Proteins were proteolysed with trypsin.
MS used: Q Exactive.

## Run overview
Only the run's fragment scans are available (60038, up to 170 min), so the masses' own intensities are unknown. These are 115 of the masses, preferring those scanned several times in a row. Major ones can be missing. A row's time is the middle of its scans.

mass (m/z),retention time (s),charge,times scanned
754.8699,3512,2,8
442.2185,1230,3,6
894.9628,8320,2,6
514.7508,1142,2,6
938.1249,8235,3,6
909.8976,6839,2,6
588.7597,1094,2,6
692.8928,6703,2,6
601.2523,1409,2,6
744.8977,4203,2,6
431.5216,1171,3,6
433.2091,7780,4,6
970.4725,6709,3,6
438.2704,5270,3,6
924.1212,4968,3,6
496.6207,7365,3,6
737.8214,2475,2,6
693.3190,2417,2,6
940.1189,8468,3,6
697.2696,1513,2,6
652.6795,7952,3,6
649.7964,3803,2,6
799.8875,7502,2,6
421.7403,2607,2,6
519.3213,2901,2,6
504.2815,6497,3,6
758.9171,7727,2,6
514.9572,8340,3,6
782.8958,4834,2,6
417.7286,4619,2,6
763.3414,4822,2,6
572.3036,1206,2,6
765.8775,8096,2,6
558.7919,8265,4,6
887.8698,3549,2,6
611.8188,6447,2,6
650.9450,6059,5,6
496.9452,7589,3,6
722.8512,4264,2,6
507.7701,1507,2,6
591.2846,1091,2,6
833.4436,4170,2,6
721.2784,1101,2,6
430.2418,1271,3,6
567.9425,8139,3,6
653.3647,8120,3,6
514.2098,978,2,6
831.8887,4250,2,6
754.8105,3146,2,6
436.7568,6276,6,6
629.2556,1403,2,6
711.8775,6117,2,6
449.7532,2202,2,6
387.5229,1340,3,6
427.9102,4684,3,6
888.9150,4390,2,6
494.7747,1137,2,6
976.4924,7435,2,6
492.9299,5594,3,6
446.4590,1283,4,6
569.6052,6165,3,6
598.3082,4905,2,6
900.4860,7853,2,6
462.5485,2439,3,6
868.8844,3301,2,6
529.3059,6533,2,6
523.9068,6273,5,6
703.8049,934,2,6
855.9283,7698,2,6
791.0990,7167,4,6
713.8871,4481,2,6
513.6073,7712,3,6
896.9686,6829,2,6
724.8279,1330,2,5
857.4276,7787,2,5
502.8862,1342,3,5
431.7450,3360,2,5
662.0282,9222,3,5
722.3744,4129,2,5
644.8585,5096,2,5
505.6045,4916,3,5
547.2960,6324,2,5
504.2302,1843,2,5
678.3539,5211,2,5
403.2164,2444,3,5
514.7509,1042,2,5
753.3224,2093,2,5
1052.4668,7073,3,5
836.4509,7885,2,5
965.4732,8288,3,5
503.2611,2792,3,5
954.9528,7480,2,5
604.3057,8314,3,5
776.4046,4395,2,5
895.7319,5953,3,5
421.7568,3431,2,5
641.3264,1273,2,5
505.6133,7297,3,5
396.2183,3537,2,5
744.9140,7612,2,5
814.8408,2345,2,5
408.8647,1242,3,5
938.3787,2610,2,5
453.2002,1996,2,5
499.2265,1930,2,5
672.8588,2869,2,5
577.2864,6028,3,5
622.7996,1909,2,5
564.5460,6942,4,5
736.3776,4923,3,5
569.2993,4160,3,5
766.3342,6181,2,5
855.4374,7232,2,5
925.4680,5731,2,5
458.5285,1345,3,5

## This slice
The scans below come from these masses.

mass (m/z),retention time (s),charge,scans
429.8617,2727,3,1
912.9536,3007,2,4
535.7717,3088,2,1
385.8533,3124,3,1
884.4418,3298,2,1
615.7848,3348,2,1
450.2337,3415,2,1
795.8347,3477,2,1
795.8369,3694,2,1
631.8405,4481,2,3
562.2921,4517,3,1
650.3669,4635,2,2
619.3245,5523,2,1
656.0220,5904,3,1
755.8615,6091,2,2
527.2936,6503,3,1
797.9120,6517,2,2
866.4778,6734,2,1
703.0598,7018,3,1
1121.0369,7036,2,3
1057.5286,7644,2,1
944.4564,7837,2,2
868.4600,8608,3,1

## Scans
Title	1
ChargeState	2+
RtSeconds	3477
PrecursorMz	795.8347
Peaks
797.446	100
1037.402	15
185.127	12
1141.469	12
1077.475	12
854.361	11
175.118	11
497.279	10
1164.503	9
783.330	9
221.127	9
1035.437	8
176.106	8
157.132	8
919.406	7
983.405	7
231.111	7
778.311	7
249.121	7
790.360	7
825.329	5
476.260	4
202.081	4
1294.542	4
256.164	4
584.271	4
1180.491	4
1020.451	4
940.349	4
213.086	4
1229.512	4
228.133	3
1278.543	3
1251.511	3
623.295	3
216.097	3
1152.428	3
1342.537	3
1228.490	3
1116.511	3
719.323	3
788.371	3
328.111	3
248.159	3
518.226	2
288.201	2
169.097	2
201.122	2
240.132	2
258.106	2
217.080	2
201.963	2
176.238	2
What each peak is:
ion	m/z
y1 +R	175.118
y2 +I	288.201
y4 +GM	476.260
y5 +M(+15.99)	623.295
y6 +C(+57.02)	783.330
y7 +A	854.361
y8 +E	983.405
y10 +GT	1141.469
y12 +NS	1342.537
b2 +FT	249.121
y6-CH4SO	719.323
y7-CH4SO	790.360
y8-CH4SO	919.406
y9-CH4SO	1020.451
y10-CH4SO	1077.475
y11-CH4SO	1164.503
y12-CH4SO	1278.543
b2-H2O	231.111
a2	221.127
Possible identities:
1) FTNSGTEAC(+57.02)M(+15.99)GMIR | low
2) FTNSGTEAC(+57.02)M(+15.99)GMLR | low
I/L variants: identical fragment masses.

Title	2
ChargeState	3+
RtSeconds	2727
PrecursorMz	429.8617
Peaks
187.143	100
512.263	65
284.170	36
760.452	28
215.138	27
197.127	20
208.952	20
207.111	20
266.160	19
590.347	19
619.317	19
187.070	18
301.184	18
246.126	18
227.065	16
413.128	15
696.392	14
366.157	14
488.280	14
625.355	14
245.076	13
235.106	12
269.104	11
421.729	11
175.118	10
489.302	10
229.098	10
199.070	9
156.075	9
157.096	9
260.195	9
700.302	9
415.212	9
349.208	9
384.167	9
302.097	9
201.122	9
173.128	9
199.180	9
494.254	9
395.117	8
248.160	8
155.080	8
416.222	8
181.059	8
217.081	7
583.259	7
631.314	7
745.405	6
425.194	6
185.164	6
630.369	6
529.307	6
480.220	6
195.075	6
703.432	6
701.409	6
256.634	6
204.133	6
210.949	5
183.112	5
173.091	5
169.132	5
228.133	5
What each peak is:
ion	m/z
y2 +HK	284.170
y3 +M	415.212
y4 +P	512.263
y4 2+	256.634
b2 +TI	215.138
y2-H2O	266.160
y4-H2O	494.254
b2-H2O	197.127
a2	187.143
DEG internal	302.097
PMH internal	366.157
Possible identities:
1) TIEDEGMPMHK | high

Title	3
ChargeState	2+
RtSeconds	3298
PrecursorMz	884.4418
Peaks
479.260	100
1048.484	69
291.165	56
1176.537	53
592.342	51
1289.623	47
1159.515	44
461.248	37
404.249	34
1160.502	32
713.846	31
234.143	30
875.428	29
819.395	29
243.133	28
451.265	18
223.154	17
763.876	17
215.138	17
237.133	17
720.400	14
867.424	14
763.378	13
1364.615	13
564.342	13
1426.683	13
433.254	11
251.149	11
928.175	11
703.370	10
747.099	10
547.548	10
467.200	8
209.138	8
What each peak is:
ion	m/z
y2 +SK	234.143
y3 +G	291.165
y4 +I	404.249
y7 +GNQ	703.370
y11	1048.484
y12 +Q	1176.537
y15 2+ +LHV	763.378
b2 +EI	243.133
b5 +LHV	592.342
b6 +Q	720.400
y12-NH3	1159.515
a2	215.138
prec-H2O 2+	875.428
HV-CO internal	209.138
LH-CO internal	223.154
HV internal	237.133
LH internal	251.149
y15 2+ M+1	763.876
Possible identities:
1) EILHVQGGQCGNQIGSK | high

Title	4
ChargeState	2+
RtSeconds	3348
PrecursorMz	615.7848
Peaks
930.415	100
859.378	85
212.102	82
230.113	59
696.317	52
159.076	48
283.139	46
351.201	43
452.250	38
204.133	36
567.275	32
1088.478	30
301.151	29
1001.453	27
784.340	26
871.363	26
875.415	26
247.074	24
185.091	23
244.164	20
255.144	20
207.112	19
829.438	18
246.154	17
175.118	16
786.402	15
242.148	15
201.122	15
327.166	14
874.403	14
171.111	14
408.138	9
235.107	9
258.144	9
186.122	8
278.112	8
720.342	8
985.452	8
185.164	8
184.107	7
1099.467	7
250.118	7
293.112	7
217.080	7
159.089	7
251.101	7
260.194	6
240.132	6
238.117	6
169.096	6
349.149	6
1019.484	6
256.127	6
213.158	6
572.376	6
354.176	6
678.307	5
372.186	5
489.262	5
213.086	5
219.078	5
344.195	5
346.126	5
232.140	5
What each peak is:
ion	m/z
y2 +GK	204.133
y3 +F	351.201
y4 +T	452.250
y5 +D	567.275
y6 +E	696.317
y7 +Y	859.378
y8 +A	930.415
y9 +A	1001.453
y10 +S	1088.478
b3 +AAS	230.113
b4 +A	301.151
b5 +A	372.186
y2-H2O	186.122
y6-H2O	678.307
b3-H2O	212.102
b4-H2O	283.139
b5-H2O	354.176
AS internal	159.076
AY-CO internal	207.112
DT internal	217.080
AY internal	235.107
YE internal	293.112
YED internal	408.138
Possible identities:
1) AASAAYEDTFGK | very high

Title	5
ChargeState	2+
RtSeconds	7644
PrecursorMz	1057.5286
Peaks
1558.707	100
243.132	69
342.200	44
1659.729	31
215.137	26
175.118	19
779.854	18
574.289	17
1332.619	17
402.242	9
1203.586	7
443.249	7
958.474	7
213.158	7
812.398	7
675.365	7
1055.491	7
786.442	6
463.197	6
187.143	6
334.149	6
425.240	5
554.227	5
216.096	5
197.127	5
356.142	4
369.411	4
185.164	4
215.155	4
What each peak is:
ion	m/z
y1 +R	175.118
y3 +LN	402.242
y5 +GD	574.289
y7 +IV	786.442
y12	1332.619
y14 +PE	1558.707
y14 2+	779.854
b2 +LE	243.132
b3 +V	342.200
a2	215.137
VI-CO internal	185.164
VI internal	213.158
PEE internal	356.142
EVIT internal	443.249
Possible identities:
1) LEVITPEENMGDIVGDLNR | very high

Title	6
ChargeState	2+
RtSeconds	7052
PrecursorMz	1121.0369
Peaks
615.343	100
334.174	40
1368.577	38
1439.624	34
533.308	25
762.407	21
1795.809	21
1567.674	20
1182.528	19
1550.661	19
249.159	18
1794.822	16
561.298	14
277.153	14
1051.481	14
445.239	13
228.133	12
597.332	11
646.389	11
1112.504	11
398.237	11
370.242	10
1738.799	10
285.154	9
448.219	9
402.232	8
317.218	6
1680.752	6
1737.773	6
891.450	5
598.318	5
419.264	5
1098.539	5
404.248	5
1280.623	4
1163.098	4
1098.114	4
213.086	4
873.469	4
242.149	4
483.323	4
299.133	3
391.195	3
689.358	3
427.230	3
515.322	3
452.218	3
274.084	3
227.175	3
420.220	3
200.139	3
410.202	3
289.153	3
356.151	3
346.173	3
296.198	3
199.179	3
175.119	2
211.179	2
What each peak is:
ion	m/z
y3 +GIK	317.218
y4 +S	404.248
y6 +PN	615.343
y7 +F	762.407
y8 +E	891.450
y9 +C(+57.02)	1051.481
y10 +M	1182.528
y12 +GE	1368.577
y13 +A	1439.624
y14 +Q	1567.674
y15 +I	1680.752
y16 +G	1737.773
y17 +G	1794.822
b2 +IY	277.153
b3 +G	334.174
b6 +LGG	561.298
b9 +IQA	873.469
y6-H2O	597.332
y6-NH3	598.318
y14-NH3	1550.661
a2	249.159
a6	533.308
prec-NH3 2+	1112.504
GLG internal	228.133
IQ internal	242.149
GLGG internal	285.154
PNS internal	299.133
PNSG internal	356.151
YGLG internal	391.195
Possible identities:
1) IYGLGGIQAGEMC(+57.02)EFPNSGIK | very high

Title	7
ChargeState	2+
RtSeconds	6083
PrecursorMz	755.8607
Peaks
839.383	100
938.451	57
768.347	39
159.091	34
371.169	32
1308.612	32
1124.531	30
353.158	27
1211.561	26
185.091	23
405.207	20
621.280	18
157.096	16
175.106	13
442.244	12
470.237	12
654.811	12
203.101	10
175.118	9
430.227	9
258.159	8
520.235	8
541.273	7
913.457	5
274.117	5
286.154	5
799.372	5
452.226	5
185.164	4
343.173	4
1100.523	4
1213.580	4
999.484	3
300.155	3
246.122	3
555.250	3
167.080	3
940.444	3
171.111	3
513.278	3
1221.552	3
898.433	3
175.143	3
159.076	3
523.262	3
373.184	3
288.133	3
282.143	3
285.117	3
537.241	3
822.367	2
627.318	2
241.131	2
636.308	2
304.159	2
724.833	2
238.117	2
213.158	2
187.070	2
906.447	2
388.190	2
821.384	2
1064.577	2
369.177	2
What each peak is:
ion	m/z
y1 +R	175.118
y2 +E	304.159
y4 +ES	520.235
y5 +T	621.280
y6 +F	768.347
y7 +A	839.383
y8 +V	938.451
y9 +W	1124.531
y10 +S	1211.561
y11 +P	1308.612
y11 2+	654.811
b2 +TT	203.101
b3 +P	300.155
y3-H2O	373.184
b2-H2O	185.091
b3-H2O	282.143
b4-H2O	369.177
b5-H2O	555.250
a2	175.106
VA internal	171.111
SW-CO internal	246.122
WV-CO internal	258.159
SW internal	274.117
WV internal	286.154
PSW-H2O internal	353.158
PSW internal	371.169
PSWV internal	470.237
PSWVA internal	541.273
W immonium	159.091
Possible identities:
1) TTPSWVAFTESER | very high

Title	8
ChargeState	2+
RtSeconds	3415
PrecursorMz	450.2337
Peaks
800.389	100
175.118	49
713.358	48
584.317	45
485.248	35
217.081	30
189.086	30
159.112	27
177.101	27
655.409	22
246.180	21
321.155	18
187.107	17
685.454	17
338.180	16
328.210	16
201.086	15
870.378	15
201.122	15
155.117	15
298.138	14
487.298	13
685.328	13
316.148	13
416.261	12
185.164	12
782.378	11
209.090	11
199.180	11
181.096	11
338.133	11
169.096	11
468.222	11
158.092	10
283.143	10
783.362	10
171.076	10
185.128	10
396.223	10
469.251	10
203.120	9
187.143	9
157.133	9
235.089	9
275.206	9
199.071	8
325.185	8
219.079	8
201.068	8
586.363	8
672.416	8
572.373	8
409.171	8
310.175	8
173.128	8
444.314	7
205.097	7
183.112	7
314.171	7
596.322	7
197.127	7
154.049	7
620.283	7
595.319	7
What each peak is:
ion	m/z
y1 +R	175.118
y2 +Y	338.180
y3 +F	485.248
y4 +V	584.317
y5 +E	713.358
y6 +S	800.389
b2 +VS	187.107
b3 +E	316.148
y1-NH3	158.092
y2-NH3	321.155
y3-NH3	468.222
y6-H2O	782.378
y6-NH3	783.362
b2-H2O	169.096
b3-H2O	298.138
a2	159.112
SE-CO internal	189.086
SE-H2O internal	199.071
SE internal	217.081
Possible identities:
1) VSEVFYR | high

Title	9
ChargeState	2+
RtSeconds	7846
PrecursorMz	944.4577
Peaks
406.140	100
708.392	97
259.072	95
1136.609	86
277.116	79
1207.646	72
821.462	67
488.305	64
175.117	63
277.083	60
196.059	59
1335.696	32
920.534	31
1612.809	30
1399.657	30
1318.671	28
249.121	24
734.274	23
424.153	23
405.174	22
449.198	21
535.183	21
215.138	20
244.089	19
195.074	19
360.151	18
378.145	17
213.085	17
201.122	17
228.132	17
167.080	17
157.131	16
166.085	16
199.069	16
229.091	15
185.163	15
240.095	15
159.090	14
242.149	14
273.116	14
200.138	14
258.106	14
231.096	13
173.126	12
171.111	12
What each peak is: no ion series assigned
Possible identities: no peptide assigned

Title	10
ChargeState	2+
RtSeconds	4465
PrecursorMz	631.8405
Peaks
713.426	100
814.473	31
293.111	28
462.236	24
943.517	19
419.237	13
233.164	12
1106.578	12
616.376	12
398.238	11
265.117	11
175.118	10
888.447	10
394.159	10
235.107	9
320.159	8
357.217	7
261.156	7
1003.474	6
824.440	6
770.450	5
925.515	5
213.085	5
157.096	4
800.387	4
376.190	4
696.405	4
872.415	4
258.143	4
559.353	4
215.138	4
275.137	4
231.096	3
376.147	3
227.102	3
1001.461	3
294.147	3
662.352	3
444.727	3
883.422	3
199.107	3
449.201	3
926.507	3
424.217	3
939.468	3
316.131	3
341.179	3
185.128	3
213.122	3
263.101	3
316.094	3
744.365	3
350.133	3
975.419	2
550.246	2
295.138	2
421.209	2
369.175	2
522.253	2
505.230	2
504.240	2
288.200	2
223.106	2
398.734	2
What each peak is:
ion	m/z
y1 +R	175.118
y2 +L	288.200
y5 +GTL	559.353
y6 +G	616.376
y7 +P	713.426
y7 2+	357.217
y8 +T	814.473
y9 +E	943.517
y10 +Y	1106.578
b2 +GV	157.096
b3 +Y	320.159
b4 +E	449.201
b5 +T	550.246
y7-NH3	696.405
y8-H2O 2+	398.734
a4	421.209
a5	522.253
TP internal	199.107
ET-H2O internal	213.085
TL internal	215.138
ET internal	231.096
YE-CO internal	265.117
YE internal	293.111
YET-H2O internal	376.147
YET internal	394.159
Possible identities:
1) GVYETPGGTLLR | low
2) GVYETPGGTILR | low
I/L variants: identical fragment masses.

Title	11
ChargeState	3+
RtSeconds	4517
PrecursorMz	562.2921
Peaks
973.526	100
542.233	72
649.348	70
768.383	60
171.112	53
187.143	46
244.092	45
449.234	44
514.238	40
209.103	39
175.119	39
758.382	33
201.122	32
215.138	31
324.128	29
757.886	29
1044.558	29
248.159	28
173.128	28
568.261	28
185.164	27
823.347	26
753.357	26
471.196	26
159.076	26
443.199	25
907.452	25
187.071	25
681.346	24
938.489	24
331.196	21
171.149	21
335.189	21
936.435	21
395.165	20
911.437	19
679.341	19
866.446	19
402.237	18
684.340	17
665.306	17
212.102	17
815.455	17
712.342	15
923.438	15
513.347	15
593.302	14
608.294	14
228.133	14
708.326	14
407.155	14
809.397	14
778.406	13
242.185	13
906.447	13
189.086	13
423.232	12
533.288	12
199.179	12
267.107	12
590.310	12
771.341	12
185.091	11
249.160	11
What each peak is: no ion series assigned
Possible identities: no peptide assigned

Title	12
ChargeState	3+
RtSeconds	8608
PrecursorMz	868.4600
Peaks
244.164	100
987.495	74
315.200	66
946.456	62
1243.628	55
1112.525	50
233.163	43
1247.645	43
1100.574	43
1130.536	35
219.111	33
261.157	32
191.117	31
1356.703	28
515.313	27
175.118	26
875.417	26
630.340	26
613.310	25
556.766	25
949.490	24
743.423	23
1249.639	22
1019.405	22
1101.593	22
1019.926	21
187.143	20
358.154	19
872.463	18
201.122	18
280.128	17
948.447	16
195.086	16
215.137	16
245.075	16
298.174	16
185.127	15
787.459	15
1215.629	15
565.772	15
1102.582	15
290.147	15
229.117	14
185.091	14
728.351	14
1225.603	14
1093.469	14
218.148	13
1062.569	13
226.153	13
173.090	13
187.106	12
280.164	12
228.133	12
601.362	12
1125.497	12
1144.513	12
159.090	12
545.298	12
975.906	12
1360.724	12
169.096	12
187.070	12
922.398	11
What each peak is:
ion	m/z
y2 +PK	244.164
y3 +A	315.200
y5 +SI	515.313
y6 +D	630.340
y7 +I	743.423
y8 +E	872.463
y9 +D	987.495
y10 +I	1100.574
y11 +F	1247.645
y12 +I	1360.724
b2 +AF	219.111
b3 +A	290.147
b8	875.417
b9 +A	946.456
b11 +PS	1130.536
b11 2+	565.772
b12 +I	1243.628
b13 +I	1356.703
y2-H2O	226.153
y3-NH3	298.174
y6-NH3	613.310
b11-H2O	1112.525
b11-H2O 2+	556.766
b12-H2O	1225.603
a2	191.117
a12	1215.629
AP internal	169.096
PS internal	185.091
IA internal	185.127
SI internal	201.122
ID internal	229.117
IF-CO internal	233.163
DE internal	245.075
IF internal	261.157
Possible identities:
1) AFAE(+14.02)AEKNAPSIIFIDEIDSIAPK | very low
2) AFAEAE(+14.02)KNAPSIIFIDEIDSIAPK | very low
3) AFAEAEK(+14.02)NAPSIIFIDEIDSIAPK | very low
Localization is not certain.

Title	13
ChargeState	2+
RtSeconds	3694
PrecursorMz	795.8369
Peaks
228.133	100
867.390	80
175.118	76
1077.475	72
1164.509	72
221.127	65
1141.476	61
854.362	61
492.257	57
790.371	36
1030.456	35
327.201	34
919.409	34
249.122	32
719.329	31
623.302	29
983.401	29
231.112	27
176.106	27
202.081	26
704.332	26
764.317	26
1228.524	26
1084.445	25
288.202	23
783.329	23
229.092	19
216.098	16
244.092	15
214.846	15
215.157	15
What each peak is:
ion	m/z
y1 +R	175.118
y2 +I	288.202
y4 +GM(+15.99)	492.257
y5 +M	623.302
y6 +C(+57.02)	783.329
y7 +A	854.362
y8 +E	983.401
y9 +T	1084.445
y10 +G	1141.476
b2 +FT	249.122
y6-CH4SO	719.329
y7-CH4SO	790.371
y8-CH4SO	919.409
y10-CH4SO	1077.475
y11-CH4SO	1164.509
b2-H2O	231.112
a2	221.127
NS internal	202.081
TN internal	216.098
Possible identities:
1) FTNSGTEAC(+57.02)MGM(+15.99)IR | low
2) FTNSGTEAC(+57.02)MGM(+15.99)LR | low
I/L variants: identical fragment masses.

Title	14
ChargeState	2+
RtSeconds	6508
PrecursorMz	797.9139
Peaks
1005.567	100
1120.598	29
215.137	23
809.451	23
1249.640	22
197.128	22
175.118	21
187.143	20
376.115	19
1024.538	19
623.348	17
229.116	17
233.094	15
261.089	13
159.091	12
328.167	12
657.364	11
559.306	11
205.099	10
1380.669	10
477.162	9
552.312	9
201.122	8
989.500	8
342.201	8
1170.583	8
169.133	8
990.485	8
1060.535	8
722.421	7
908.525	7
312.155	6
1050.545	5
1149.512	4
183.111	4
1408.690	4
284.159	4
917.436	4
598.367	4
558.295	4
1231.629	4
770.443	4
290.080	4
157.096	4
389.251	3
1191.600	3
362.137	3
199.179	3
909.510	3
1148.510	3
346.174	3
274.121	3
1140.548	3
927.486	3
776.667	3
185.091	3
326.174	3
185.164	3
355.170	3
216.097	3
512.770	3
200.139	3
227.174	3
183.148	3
What each peak is:
ion	m/z
y1 +R	175.118
y3 +IT	389.251
y4 +Y	552.312
y5 +A	623.348
y6 +V	722.421
y7 +S	809.451
y8 +V	908.525
y9 +P	1005.567
y10 +D	1120.598
y11 +E	1249.640
y12 +M	1380.669
b2 +LT	215.137
b3 +M	346.174
y11-H2O	1231.629
b2-H2O	197.128
b3-H2O	328.167
a2	187.143
TM-CO internal	205.099
TM internal	233.094
ME internal	261.089
PVS internal	284.159
DPV internal	312.155
TME internal	362.137
MED internal	376.115
TMED internal	477.162
Possible identities:
1) LTMEDPVSVAYITR | very high

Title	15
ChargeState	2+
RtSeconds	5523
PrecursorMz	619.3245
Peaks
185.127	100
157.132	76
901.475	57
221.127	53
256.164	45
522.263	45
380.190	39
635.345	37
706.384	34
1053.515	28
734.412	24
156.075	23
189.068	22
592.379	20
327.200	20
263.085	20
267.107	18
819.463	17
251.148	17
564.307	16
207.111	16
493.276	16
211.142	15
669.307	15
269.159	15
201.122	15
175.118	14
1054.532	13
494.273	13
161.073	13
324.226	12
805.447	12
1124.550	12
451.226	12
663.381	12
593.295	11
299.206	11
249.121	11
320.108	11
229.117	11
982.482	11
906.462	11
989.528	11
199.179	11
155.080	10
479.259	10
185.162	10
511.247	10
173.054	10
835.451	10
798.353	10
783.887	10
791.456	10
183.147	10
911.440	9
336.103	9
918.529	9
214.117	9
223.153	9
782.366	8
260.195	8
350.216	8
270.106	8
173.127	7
What each peak is:
ion	m/z
y2 +DE	263.085
y3 +G	320.108
y7	798.353
y8 +I	911.440
y9 +A	982.482
y10 +A	1053.515
y11 +A	1124.550
b2 +LA	185.127
b3 +A	256.164
b4 +A	327.200
b7 +IEH	706.384
b8 +I	819.463
b9 +V	918.529
a2	157.132
a4	299.206
AAA internal	214.117
HIV internal	350.216
IEH internal	380.190
AIEH internal	451.226
EHIV internal	479.259
IEHI internal	493.276
Possible identities:
1) LAAAIEHIVGDE | very high

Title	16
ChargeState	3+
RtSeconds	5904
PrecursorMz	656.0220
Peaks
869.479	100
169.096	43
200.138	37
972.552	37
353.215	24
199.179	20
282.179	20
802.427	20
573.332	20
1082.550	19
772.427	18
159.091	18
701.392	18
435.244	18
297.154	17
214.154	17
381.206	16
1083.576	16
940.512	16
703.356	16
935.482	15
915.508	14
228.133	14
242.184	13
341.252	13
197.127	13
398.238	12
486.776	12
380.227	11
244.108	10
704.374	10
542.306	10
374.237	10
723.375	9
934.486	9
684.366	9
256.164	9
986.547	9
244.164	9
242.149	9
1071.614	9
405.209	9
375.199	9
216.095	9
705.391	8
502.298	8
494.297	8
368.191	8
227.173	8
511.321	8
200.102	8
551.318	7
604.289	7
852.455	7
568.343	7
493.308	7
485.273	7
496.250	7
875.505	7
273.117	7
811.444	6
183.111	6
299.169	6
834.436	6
What each peak is:
ion	m/z
y3 +NLK	374.237
y4 +Q	502.298
y5 +A	573.332
y6 +Q	701.392
y7 +A	772.427
y8 +P	869.479
y8 2+	435.244
y9 +A	940.512
y16 2+	834.436
b2 +QI	242.149
b3 +G	299.169
b4 +V	398.238
b5 +I	511.321
b6 +G	568.343
b8 +WG	811.444
y2-H2O	242.184
y4-NH3	485.273
y6-NH3	684.366
y8-NH3	852.455
b4-H2O	380.227
b5-H2O	493.308
b5-NH3	494.297
b6-NH3	551.318
a2	214.154
AP internal	169.096
QA internal	200.102
NL-CO internal	200.138
SQ internal	216.095
NL internal	228.133
GW internal	244.108
GSQ internal	273.117
QAP internal	297.154
QAPA internal	368.191
PAQAQ internal	496.250
W immonium	159.091
Possible identities:
1) QIGVIGWGSQAPAQAQNLK | very high

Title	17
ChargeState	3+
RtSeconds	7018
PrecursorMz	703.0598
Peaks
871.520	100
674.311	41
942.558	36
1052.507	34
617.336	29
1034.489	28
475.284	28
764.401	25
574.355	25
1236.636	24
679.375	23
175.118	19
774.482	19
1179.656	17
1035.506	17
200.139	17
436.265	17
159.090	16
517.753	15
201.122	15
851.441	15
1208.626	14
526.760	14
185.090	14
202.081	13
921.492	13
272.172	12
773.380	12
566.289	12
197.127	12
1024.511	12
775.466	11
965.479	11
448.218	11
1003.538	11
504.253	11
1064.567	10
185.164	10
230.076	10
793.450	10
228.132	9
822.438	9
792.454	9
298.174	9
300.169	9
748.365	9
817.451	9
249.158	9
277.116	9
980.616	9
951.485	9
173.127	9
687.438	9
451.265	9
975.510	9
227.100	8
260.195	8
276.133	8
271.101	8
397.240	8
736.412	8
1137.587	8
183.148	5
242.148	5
What each peak is:
ion	m/z
y2 +IK	260.195
y5 +GAS	475.284
y6 +V	574.355
y7 +I	687.438
y8 +S	774.482
y9 +P	871.520
y9 2+	436.265
y10 +A	942.558
b4	504.253
b5 +L	617.336
b6 +F	764.401
b7 +S	851.441
b8 +N	965.479
b9 +S	1052.507
b9 2+	526.760
b11 +LA	1236.636
y4-NH3 2+	201.122
y16-H2O 2+	793.450
b5-H2O 2+	300.169
b9-H2O	1034.489
b9-H2O 2+	517.753
a6	736.412
a9	1024.511
PS internal	185.090
SN internal	202.081
VGA internal	228.132
PSI internal	298.174
PSIV internal	397.240
Possible identities:
1) SRPYLFSNSLAPSIVGASIK | high

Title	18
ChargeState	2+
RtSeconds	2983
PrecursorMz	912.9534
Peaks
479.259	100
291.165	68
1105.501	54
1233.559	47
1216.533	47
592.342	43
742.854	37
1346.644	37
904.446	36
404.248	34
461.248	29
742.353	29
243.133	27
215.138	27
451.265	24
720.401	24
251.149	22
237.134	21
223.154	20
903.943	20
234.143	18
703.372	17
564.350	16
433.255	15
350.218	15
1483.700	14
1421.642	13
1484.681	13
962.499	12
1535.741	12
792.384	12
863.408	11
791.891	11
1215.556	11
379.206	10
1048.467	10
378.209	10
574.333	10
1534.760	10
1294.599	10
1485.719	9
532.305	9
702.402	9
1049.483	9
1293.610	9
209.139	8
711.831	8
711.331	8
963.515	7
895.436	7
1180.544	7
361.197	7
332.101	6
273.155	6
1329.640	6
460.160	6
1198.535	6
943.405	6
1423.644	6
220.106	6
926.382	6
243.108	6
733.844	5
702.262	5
Relative to scan 3, this peptide measures about 57.02 Da heavier. Shared peaks include scan 3's b2, b5, b6, y2, y3, y4 and y7. Moved by the same mass, divided by the ion's charge: that scan's y11 to 1105.501, y12 to 1233.559, y15 2+ to 791.891.
What each peak is:
ion	m/z
y2 +SK	234.143
y3 +G	291.165
y4 +I	404.248
y5 +Q	532.305
y7 +GN	703.372
y8 +C(+57.02)	863.408
y10 +GQ	1048.467
y11 +G	1105.501
y12 +Q	1233.559
y15 2+ +LHV	791.891
b2 +EI	243.133
b5 +LHV	592.342
b6 +Q	720.401
b9 +GGQ	962.499
b12 +C(+57.02)GN	1293.610
b13 +Q	1421.642
b13 2+	711.331
y3-H2O	273.155
y12-H2O	1215.556
y12-NH3	1216.533
b5-H2O	574.333
a2	215.138
a5	564.350
prec-H2O 2+	903.943
prec-NH3 2+	904.446
HV-CO internal	209.139
LH-CO internal	223.154
HV internal	237.134
NQ internal	243.108
LH internal	251.149
C(+57.02)GN internal	332.101
LHV internal	350.218
QC(+57.02)GN internal	460.160
b13 2+ M+1	711.831
Possible identities:
1) EILHVQGGQC(+57.02)GNQIGSK | very high

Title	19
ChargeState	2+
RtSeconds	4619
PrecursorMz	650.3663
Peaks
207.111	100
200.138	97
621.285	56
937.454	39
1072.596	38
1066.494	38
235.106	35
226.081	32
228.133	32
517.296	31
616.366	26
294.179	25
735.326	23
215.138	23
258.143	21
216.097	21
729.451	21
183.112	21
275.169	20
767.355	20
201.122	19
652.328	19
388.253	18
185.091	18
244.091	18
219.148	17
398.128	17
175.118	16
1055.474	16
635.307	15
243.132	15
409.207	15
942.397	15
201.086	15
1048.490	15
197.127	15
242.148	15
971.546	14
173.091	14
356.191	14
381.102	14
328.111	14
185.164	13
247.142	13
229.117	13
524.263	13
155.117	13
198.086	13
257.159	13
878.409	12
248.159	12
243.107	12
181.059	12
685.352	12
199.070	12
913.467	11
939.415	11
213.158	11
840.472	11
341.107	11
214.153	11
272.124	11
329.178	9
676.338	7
What each peak is:
ion	m/z
y2 +QK	275.169
y3 +I	388.253
y4 +E	517.296
y5 +V	616.366
y6 +I	729.451
y8 +NQ	971.546
y9 +T	1072.596
b2 +NL	228.133
b3 +T	329.178
y2-H2O	257.159
y2-NH3	258.143
y7-NH3	840.472
a2	200.138
NQI internal	356.191
Possible identities:
1) NLTNQIVEIQK | very high

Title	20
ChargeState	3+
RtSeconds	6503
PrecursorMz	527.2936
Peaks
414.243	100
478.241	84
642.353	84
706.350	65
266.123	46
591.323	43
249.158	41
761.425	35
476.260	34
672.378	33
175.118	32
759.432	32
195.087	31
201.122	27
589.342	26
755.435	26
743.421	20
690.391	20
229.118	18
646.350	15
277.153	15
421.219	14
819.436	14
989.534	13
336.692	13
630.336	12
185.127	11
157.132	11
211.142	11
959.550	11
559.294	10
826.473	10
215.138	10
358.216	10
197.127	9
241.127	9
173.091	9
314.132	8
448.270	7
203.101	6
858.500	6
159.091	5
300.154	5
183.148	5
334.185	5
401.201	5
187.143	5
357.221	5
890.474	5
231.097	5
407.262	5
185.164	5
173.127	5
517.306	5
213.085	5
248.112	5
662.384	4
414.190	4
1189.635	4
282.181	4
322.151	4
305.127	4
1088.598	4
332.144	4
What each peak is:
ion	m/z
y1 +R	175.118
y2 +M(+15.99)	322.151
y3 +V	421.219
y4 +G	478.241
y5 +I	591.323
y6 +D	706.350
y7 +L	819.436
y8 +A	890.474
b2 +GH	195.087
b3 +A	266.123
b5 +PL	476.260
b6 +L	589.342
b7 +T	690.391
b8 +A	761.425
b10 +LD	989.534
y2-NH3	305.127
y3-CH4SO	357.221
y4-CH4SO	414.243
y6-CH4SO	642.353
y7-CH4SO	755.435
y8-CH4SO	826.473
b3-H2O	248.112
b7-H2O	672.378
b7-H2O 2+	336.692
b8-H2O	743.421
AL-CO internal	157.132
TA internal	173.091
PL-CO internal	183.148
AL internal	185.127
LT-CO internal	187.143
LT-H2O internal	197.127
LD-CO internal	201.122
PL internal	211.142
LT internal	215.138
LD internal	229.118
APL internal	282.181
ALD internal	300.154
TALD internal	401.201
Possible identities:
1) GHAPLLTALDIGVM(+15.99)R | very high

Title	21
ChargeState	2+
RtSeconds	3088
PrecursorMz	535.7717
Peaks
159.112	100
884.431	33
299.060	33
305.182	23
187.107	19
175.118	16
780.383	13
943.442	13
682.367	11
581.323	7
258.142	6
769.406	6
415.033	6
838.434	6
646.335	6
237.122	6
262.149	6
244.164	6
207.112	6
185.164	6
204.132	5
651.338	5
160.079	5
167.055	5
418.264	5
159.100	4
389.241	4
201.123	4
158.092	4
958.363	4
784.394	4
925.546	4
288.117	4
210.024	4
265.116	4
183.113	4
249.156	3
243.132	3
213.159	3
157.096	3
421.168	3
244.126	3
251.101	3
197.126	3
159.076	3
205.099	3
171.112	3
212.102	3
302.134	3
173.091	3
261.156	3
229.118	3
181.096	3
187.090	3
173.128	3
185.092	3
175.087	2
What each peak is:
ion	m/z
y2 +GK	204.132
y3 +T	305.182
y4 +L	418.264
y5 +Y	581.323
y6 +T	682.367
y7 +S	769.406
y8 +D	884.431
b2 +SV	187.107
b3 +D	302.134
a2	159.112
TG internal	159.076
TY-CO internal	237.122
TY internal	265.116
Possible identities:
1) SVDSTYLTGK | very high

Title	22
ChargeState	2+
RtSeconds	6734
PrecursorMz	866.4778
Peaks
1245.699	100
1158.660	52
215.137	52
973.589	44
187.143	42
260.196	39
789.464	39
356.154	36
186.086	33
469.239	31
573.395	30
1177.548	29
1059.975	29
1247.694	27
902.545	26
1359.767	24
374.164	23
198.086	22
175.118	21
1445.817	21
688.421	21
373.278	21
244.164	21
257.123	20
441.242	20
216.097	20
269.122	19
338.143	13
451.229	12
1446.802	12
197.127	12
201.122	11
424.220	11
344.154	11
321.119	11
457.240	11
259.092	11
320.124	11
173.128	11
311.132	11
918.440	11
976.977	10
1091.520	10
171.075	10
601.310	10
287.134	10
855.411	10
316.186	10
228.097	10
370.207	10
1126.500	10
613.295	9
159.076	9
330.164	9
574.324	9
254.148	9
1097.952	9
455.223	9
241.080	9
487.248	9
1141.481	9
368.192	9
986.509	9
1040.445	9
What each peak is:
ion	m/z
y2 +LK	260.196
y3 +L	373.278
y5 +SI	573.395
y6 +D	688.421
y7 +T	789.464
y8 +I	902.545
y9 +A	973.589
y11 +GQ	1158.660
y12 +S	1245.699
y14 +SL	1445.817
b3 +AGG	186.086
b4 +T	287.134
b5 +S	374.164
b6 +L	487.248
b4-H2O	269.122
b5-H2O	356.154
b6-H2O	469.239
b8-H2O	613.295
GT internal	159.076
SL-CO internal	173.128
IT-CO internal	187.143
IT-H2O internal	197.127
GGT-H2O internal	198.086
SL internal	201.122
IT internal	215.137
GGT internal	216.097
GQA internal	257.123
ITD internal	330.164
SGQA internal	344.154
GQAI internal	370.207
Possible identities:
1) AGGTSLSGQAITDSILLK | very high

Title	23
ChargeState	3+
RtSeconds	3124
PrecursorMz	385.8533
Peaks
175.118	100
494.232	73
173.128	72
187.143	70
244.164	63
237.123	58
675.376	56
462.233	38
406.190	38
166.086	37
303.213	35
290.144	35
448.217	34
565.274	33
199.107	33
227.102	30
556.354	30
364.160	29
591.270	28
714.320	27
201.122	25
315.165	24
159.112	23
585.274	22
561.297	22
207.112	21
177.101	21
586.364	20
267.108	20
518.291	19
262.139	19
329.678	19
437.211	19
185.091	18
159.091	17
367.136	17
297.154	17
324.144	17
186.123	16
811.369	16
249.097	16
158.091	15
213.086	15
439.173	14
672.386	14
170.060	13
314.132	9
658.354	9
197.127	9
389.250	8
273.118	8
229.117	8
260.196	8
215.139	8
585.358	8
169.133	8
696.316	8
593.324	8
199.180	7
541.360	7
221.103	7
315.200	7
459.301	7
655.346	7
What each peak is:
ion	m/z
y1 +R	175.118
y2 +D	290.144
y3 +F	437.211
y4 +G	494.232
y5 +A	565.274
y8 3+ +EFE	324.144
b2 +KG	186.123
b3 +E	315.165
b4 +F	462.233
b5 +E	591.270
y1-NH3	158.091
y2-NH3	273.118
b3-H2O	297.154
Possible identities:
1) KGEFEAGFDR | very high

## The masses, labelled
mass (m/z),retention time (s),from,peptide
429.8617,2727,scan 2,TIEDEGMPMHK
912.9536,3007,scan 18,EILHVQGGQC(+57.02)GNQIGSK
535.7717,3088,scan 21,SVDSTYLTGK
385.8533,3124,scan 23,KGEFEAGFDR
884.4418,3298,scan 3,EILHVQGGQCGNQIGSK
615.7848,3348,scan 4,AASAAYEDTFGK
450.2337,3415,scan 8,VSEVFYR
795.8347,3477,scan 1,FTNSGTEAC(+57.02)M(+15.99)GMIR (I or L uncertain)
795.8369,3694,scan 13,FTNSGTEAC(+57.02)MGM(+15.99)IR (I or L uncertain)
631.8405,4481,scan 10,GVYETPGGTLLR (I or L uncertain)
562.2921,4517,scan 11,not assigned
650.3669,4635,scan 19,NLTNQIVEIQK
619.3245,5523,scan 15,LAAAIEHIVGDE
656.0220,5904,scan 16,QIGVIGWGSQAPAQAQNLK
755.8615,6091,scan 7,TTPSWVAFTESER
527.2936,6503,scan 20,GHAPLLTALDIGVM(+15.99)R
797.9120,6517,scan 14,LTMEDPVSVAYITR
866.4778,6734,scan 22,AGGTSLSGQAITDSILLK
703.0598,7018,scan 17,SRPYLFSNSLAPSIVGASIK
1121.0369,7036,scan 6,IYGLGGIQAGEMC(+57.02)EFPNSGIK
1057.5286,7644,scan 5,LEVITPEENMGDIVGDLNR
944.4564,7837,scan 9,not assigned
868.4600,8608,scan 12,AFAE(+14.02)AEKNAPSIIFIDEIDSIAPK (site uncertain)